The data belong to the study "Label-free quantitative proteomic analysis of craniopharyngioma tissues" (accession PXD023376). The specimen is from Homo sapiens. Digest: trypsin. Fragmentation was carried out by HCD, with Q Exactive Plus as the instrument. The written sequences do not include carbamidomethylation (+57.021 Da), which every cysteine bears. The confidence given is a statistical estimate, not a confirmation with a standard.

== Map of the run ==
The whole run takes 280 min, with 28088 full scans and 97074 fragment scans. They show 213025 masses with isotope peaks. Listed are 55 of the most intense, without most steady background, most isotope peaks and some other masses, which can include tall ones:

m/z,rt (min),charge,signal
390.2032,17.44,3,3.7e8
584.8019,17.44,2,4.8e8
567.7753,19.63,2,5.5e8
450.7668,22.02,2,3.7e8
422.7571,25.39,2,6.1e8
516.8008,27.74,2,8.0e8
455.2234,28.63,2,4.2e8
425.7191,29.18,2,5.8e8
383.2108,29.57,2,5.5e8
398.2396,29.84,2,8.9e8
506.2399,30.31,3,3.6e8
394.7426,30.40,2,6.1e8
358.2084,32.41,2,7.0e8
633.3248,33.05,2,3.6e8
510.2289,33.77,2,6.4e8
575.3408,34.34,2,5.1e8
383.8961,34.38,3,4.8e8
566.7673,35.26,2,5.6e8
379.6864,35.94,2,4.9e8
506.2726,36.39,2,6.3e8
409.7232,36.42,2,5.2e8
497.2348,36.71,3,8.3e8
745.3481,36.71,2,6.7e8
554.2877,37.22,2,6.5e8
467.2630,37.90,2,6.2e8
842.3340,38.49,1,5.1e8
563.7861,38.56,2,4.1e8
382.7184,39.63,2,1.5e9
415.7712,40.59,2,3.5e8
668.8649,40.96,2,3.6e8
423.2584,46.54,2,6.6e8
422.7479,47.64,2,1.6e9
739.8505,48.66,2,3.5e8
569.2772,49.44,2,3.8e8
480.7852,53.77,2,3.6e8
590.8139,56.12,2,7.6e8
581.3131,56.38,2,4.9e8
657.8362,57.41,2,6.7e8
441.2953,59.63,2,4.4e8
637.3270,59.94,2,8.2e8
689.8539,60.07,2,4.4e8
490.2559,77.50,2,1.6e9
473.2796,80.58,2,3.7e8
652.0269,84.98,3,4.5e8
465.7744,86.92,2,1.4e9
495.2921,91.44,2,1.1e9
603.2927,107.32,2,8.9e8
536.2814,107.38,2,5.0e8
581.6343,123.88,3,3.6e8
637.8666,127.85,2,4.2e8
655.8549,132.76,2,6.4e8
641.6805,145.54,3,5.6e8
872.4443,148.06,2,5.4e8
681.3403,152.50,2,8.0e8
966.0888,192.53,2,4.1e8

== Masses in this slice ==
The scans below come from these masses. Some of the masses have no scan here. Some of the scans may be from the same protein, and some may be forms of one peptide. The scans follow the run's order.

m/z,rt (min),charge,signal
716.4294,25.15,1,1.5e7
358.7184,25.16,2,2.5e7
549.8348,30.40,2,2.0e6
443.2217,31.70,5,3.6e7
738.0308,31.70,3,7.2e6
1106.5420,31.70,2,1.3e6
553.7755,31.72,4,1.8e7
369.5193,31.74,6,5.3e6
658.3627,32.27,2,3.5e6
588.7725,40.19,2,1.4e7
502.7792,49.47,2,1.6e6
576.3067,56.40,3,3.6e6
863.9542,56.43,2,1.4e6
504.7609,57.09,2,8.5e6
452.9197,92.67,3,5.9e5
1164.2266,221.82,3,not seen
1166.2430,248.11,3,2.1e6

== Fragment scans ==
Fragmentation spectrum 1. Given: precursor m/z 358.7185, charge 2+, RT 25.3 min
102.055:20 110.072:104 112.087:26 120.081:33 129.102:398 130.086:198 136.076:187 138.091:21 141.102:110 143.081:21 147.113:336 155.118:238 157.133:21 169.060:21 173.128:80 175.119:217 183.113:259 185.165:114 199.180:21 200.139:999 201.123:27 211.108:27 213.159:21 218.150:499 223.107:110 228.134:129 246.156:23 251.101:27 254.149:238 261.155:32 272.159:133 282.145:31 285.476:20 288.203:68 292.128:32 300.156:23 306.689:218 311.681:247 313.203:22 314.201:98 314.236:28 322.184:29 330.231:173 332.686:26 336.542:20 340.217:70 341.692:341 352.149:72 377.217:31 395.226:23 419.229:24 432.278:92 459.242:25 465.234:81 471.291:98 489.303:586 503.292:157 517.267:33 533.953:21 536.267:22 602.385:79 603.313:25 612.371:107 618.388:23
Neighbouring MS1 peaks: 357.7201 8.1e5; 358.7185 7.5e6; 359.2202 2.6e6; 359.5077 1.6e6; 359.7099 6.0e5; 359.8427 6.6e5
Peak annotations:
y_1 +K	147.113
y_2 +A	218.150
y_4 +TI	432.278
y_5 +G	489.303
y_6 +L	602.385
b_2 +NL	228.134
y_1-H2O	129.102
y_1-NH3	130.086
y_2-NH3	201.123
y_5-H2O	471.291
b_2-NH3	211.108
a_2	200.139
int(LGT-H2O)	254.149
int(LGT)	272.159
Call: NLGTIAK (85%)

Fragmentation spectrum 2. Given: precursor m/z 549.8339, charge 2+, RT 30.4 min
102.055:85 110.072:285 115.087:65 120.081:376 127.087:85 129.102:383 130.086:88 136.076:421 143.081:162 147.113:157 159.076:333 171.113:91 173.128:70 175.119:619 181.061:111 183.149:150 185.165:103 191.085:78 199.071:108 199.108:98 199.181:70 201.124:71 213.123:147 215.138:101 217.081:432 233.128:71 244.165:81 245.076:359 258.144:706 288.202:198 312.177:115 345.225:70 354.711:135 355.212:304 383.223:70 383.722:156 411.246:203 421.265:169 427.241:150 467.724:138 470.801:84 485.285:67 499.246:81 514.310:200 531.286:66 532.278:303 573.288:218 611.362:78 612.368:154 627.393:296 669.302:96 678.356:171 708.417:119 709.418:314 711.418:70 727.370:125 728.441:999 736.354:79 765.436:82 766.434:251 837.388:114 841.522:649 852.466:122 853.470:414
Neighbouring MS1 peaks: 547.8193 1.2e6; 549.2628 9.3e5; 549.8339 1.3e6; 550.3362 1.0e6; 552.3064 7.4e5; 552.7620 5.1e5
Peak annotations:
y_1 +K	147.113
y_2 +P	244.165
y_4 +NR	514.310
y_5 +L	627.393
y_6 +T	728.441
y_7 +I	841.522
y_7 2+	421.265
y_8 2+ +V	470.801
b_2 +TG	159.076
b_3 +V	258.144
y_1-H2O	129.102
y_1-NH3	130.086
y_6-NH3	711.418
int(TLNR)	485.285
Call: TGVITLNRPK (99%)

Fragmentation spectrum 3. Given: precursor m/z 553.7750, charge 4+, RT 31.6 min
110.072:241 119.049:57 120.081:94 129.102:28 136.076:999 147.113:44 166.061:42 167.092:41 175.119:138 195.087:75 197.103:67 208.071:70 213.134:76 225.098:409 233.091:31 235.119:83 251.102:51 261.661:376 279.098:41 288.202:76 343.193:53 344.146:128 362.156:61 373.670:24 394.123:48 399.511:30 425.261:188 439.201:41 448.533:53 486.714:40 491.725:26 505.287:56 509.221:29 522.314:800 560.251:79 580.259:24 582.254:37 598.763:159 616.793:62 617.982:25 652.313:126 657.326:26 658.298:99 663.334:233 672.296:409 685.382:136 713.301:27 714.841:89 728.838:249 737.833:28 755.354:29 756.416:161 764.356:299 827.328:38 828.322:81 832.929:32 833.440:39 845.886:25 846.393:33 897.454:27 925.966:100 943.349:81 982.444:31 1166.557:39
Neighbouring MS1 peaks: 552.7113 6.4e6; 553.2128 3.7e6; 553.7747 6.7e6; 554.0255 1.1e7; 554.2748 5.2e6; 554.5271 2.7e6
Peak annotations:
y_1 +R	175.119
y_2 +L	288.202
y_3 +H	425.261
y_3 2+	213.134
y_4 +P	522.314
y_4 2+	261.661
y_5 +Y	685.382
y_5 2+	343.193
y_6 +A	756.416
y_13 2+	832.929
y_14 2+ +E	897.454
y_15 2+ +G	925.966
y_16 3+ +H	663.334
b_2 +SH	225.098
b_3 +H	362.156
b_10 2+	598.763
b_10 3+	399.511
b_11 2+ +F	672.296
b_11 3+	448.533
b_12 2+ +I	728.838
b_13 2+ +A	764.356
b_14 2+ +Y	845.886
y_4-NH3	505.287
b_3-H2O	344.146
b_13-H2O 2+	755.354
a_2	197.103
int(HG-CO)	167.092
int(HG)	195.087
int(PH)	235.119
imm(H)	110.072
imm(F)	120.081
imm(Y)	136.076
b_14 2+ 13C	846.393
Call: SHHGEHERPEFIAYPHLR (99%)

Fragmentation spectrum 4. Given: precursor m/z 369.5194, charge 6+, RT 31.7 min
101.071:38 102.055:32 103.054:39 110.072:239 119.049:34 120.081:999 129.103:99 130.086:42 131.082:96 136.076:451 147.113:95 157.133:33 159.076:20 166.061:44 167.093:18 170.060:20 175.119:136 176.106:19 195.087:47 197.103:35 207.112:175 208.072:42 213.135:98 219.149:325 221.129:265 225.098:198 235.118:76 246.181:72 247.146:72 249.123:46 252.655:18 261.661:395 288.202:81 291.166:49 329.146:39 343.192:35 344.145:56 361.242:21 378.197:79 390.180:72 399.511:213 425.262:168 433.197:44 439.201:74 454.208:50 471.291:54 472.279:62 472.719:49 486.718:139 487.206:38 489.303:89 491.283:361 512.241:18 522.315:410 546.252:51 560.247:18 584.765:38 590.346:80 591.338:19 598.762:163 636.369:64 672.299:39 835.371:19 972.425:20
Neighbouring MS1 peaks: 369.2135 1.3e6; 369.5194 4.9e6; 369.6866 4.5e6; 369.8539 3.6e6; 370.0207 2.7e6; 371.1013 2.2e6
Same neutral mass as scan 3, at another charge and at about the same time. Shared peaks include that scan's b_11 2+, y_1, y_2, y_3, y_3 2+, y_4, y_4 2+ and y_5 2+.
Peak annotations:
y_1 +R	175.119
y_2 +L	288.202
y_3 +H	425.262
y_3 2+	213.135
y_4 +P	522.315
y_4 2+	261.661
y_5 2+ +Y	343.192
b_2 +SH	225.098
b_10 2+	598.762
b_10 3+	399.511
b_11 2+ +F	672.299
b_3-H2O	344.145
a_2	197.103
int(HG-CO)	167.093
int(HG)	195.087
int(PH)	235.118
imm(E)	102.055
imm(H)	110.072
imm(F)	120.081
imm(Y)	136.076
Call: SHHGEHERPEFIAYPHLR (90%)

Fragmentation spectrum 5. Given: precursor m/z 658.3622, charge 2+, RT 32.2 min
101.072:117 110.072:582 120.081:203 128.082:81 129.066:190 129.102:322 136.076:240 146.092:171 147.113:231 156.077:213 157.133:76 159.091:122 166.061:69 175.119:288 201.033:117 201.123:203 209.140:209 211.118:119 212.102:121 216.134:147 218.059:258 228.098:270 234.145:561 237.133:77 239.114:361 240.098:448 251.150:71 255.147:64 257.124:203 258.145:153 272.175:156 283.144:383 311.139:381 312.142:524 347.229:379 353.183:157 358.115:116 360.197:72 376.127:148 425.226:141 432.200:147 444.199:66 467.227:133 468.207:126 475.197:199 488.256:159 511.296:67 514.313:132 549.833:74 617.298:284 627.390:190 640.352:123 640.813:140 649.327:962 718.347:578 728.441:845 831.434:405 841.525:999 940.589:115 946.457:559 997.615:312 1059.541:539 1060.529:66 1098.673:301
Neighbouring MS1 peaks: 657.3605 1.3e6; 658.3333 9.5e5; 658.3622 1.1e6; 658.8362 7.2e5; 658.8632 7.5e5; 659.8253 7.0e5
Compared with scan 2, this peptide measures about 217.06 Da heavier. Shared peaks include that scan's y_1, y_4, y_5, y_6 and y_7. Shifted by that mass: that scan's b_2 to 376.127 (b_4 here), b_3 to 475.197 (b_5 here).
Peak annotations:
y_1 +K	147.113
y_4 +NRP	514.313
y_5 +L	627.390
y_6 +T	728.441
y_7 +I	841.525
y_8 +V	940.589
y_9 +G	997.615
y_10 +T	1098.673
y_10 2+	549.833
b_2 +GC	218.059
b_4 +TG	376.127
b_5 +V	475.197
y_1-H2O	129.102
b_4-H2O	358.115
int(TGV)	258.145
Call: GCTGVITLNRPK (99%)

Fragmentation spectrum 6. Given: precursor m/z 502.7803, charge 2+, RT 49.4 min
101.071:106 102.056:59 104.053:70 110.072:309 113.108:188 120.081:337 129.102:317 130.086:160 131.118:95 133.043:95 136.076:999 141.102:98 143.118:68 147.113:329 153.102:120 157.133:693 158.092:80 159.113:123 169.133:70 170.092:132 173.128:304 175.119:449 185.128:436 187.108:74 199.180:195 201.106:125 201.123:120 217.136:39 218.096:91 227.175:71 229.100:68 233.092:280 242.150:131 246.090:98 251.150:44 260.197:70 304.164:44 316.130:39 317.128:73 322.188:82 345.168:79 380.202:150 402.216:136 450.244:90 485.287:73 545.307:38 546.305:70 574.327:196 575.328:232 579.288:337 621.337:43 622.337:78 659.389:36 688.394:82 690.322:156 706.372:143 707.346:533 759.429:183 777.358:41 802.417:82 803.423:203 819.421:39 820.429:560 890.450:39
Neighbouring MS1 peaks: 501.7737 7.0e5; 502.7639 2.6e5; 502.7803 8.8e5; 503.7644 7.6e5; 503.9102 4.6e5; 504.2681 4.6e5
Peak annotations:
y_1 +R	175.119
y_2 +F	322.188
y_3 +Q	450.244
y_4 +E	579.288
y_5 +Q	707.346
y_6 +L	820.429
b_2 +AL	185.128
y_1-NH3	158.092
y_5-NH3	690.322
y_5-H2O 2+	345.168
y_6-H2O	802.417
a_2	157.133
imm(Q)	101.071
imm(E)	102.056
imm(F)	120.081
Call: ALLQEQFR (99%)

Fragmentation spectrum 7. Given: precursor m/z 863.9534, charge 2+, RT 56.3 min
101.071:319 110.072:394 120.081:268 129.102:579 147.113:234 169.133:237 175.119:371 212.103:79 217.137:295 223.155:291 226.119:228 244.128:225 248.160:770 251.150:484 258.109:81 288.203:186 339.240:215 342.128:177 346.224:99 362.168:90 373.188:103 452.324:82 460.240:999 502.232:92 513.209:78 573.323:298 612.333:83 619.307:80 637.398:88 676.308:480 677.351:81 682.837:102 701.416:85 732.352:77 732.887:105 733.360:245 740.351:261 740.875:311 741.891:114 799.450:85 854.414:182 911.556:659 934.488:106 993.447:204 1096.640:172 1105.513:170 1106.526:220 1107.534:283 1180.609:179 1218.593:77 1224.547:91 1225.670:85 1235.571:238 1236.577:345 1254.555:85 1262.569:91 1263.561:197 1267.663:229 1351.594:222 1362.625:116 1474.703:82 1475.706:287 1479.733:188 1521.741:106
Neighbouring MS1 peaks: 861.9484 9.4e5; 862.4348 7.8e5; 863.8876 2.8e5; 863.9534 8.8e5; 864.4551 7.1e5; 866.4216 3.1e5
Peak annotations:
y_1 +K	147.113
y_2 +T	248.160
y_4 +PD	460.240
y_5 +L	573.323
y_6 +K	701.416
y_8 +PL	911.556
y_10 +GQ	1096.640
y_11 +E	1225.670
y_13 2+ +QE	741.891
b_3 +IMQ	373.188
b_4 +E	502.232
b_11	1267.663
b_13 +PD	1479.733
y_1-H2O	129.102
y_13-H2O 2+	732.887
a_2	217.137
int(PLK)	339.240
int(PLKL)	452.324
imm(Q)	101.071
Call: IMQEEGQPLKLPDTK (99%)

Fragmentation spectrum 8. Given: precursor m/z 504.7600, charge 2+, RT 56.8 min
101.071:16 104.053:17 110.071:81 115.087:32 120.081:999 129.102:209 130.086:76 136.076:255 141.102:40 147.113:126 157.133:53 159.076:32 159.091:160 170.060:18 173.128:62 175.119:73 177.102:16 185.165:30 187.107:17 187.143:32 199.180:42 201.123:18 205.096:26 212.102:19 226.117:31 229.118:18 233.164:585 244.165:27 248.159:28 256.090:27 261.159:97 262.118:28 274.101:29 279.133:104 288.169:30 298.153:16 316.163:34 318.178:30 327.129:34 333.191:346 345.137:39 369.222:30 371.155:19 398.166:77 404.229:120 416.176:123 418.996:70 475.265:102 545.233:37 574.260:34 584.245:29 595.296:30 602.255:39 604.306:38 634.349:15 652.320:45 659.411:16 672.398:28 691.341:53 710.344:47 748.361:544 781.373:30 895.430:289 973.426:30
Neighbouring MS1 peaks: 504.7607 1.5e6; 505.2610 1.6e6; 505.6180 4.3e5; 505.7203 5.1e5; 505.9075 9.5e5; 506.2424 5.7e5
Peak annotations:
y_1 +K	147.113
y_2 +W	333.191
y_3 +A	404.229
y_4 +A	475.265
y_5 +E	604.306
y_6 +S	691.341
y_7 +G	748.361
y_8 +F	895.430
b_2 +IF	261.159
b_3 +G	318.178
y_1-H2O	129.102
y_1-NH3	130.086
y_2-NH3	316.163
a_2	233.164
int(FG-CO)	177.102
int(FG)	205.096
int(GSE-H2O)	256.090
int(GSE)	274.101
int(GSEA)	345.137
imm(F)	120.081
imm(W)	159.091
Call: IFGSEAAWK (99%)

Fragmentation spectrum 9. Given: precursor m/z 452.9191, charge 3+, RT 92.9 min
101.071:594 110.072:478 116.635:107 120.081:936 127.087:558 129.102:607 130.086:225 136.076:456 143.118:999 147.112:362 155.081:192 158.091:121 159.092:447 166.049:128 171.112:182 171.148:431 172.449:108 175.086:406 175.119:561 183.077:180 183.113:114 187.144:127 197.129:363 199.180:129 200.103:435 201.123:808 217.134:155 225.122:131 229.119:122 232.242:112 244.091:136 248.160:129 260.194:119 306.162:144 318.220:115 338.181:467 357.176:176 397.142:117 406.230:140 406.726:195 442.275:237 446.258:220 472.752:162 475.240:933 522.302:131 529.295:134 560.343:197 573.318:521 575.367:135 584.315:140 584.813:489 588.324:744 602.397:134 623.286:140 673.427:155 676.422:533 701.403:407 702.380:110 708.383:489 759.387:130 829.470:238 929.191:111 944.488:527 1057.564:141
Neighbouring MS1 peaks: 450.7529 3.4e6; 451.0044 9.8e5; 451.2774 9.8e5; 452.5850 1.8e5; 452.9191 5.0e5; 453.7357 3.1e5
Peak annotations: none made
Call: unassigned

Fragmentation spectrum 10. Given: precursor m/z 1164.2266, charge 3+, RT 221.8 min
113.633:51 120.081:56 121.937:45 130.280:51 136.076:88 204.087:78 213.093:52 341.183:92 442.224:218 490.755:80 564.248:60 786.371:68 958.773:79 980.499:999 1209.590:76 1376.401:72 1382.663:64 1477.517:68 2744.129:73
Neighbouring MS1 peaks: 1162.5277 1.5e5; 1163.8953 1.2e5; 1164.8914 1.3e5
Peak annotations:
y_8 2+	442.224
y_9 +P	980.499
y_9 2+	490.755
y_12 +ASA	1209.590
imm(Y)	136.076
Call: YNQETPMEICLNGTPALAYLASAPPPLCPSGR isolated at M+2 (35%); YNQETPMEICLN(deam)GTPALAYLASAPPPLCPSGR isolated at M+1 (20%)
The 1 Da shift has two readings: isotope or deamidation.

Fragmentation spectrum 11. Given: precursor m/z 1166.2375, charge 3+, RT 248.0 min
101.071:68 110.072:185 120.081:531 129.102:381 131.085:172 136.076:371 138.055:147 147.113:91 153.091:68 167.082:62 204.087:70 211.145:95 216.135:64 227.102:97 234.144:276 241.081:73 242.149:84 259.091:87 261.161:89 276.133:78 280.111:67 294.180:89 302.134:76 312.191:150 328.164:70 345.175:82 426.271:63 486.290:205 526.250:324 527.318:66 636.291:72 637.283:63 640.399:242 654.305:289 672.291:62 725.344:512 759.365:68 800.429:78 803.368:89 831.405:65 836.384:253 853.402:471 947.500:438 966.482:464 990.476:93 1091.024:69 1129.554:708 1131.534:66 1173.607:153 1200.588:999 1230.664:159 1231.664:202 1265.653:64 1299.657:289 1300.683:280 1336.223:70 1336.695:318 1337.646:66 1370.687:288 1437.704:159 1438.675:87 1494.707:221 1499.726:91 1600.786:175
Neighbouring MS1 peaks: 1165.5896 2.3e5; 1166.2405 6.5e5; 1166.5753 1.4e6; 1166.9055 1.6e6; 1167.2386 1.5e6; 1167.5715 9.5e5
Peak annotations:
y_1 +K	147.113
y_2 +S	234.144
y_4 +YE	526.250
y_5 +Q	654.305
y_6 +A	725.344
y_7 +Q	853.402
y_8 +I	966.482
y_9 +Y	1129.554
y_10 +A	1200.588
y_11 +V	1299.657
y_12 +A	1370.687
y_13 +E	1499.726
y_14 +T	1600.786
b_2 +KS	216.135
b_4 +PL	426.271
b_5 +T	527.318
b_6 +I	640.399
b_7 +C	800.429
b_8 +F	947.500
b_10 +PE	1173.607
b_12 +YT	1437.704
b_13 +G	1494.707
y_1-H2O	129.102
y_3-H2O	345.175
y_5-H2O	636.291
y_5-NH3	637.283
y_7-NH3	836.384
b_6-NH3 2+	312.191
b_15-NH3 2+	831.405
b_18-H2O 2+	990.476
b_20-NH3 2+	1091.024
int(PL)	211.145
int(PE)	227.102
int(IQ)	242.149
int(TEA)	302.134
int(QAQ)	328.164
imm(Q)	101.071
imm(F)	120.081
imm(Y)	136.076
Call: KSPLTICFPEYTGPSAFTEAVAYIQAQYESK (99%)

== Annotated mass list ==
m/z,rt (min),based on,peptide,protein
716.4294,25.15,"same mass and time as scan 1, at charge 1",NLGTIAK,HSP90B1 (or a close relative)
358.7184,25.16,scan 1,NLGTIAK,HSP90B1 (or a close relative)
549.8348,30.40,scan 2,TGVITLNRPK,HIBCH
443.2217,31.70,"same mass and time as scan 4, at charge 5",SHHGEHERPEFIAYPHLR,COX6A1
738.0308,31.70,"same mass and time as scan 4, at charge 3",SHHGEHERPEFIAYPHLR,COX6A1
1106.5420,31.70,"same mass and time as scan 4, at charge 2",SHHGEHERPEFIAYPHLR,COX6A1
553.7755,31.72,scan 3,SHHGEHERPEFIAYPHLR,COX6A1
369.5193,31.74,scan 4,SHHGEHERPEFIAYPHLR,COX6A1
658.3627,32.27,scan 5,GCTGVITLNRPK,HIBCH
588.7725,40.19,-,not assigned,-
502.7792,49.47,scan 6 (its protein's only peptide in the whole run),ALLQEQFR,ABCF3 (rests on one peptide)
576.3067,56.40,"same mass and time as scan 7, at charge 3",IMQEEGQPLKLPDTK,CCDC47
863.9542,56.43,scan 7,IMQEEGQPLKLPDTK,CCDC47
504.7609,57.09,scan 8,IFGSEAAWK,ACADVL
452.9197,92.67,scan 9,not assigned,-
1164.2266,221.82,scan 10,YNQETPMEICLNGTPALAYLASAPPPLCPSGR isolated at M+2 (only a guess),"PLD3, if the peptide is right"
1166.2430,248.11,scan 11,KSPLTICFPEYTGPSAFTEAVAYIQAQYESK,a variant or close relative of GNAO1

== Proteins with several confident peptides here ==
- Scans 2 and 5: 2 peptides of 3-hydroxyisobutyryl-CoA hydrolase, mitochondrial (HIBCH, Q6NVY1). These scans cover residues 44-55 of its 386 residues.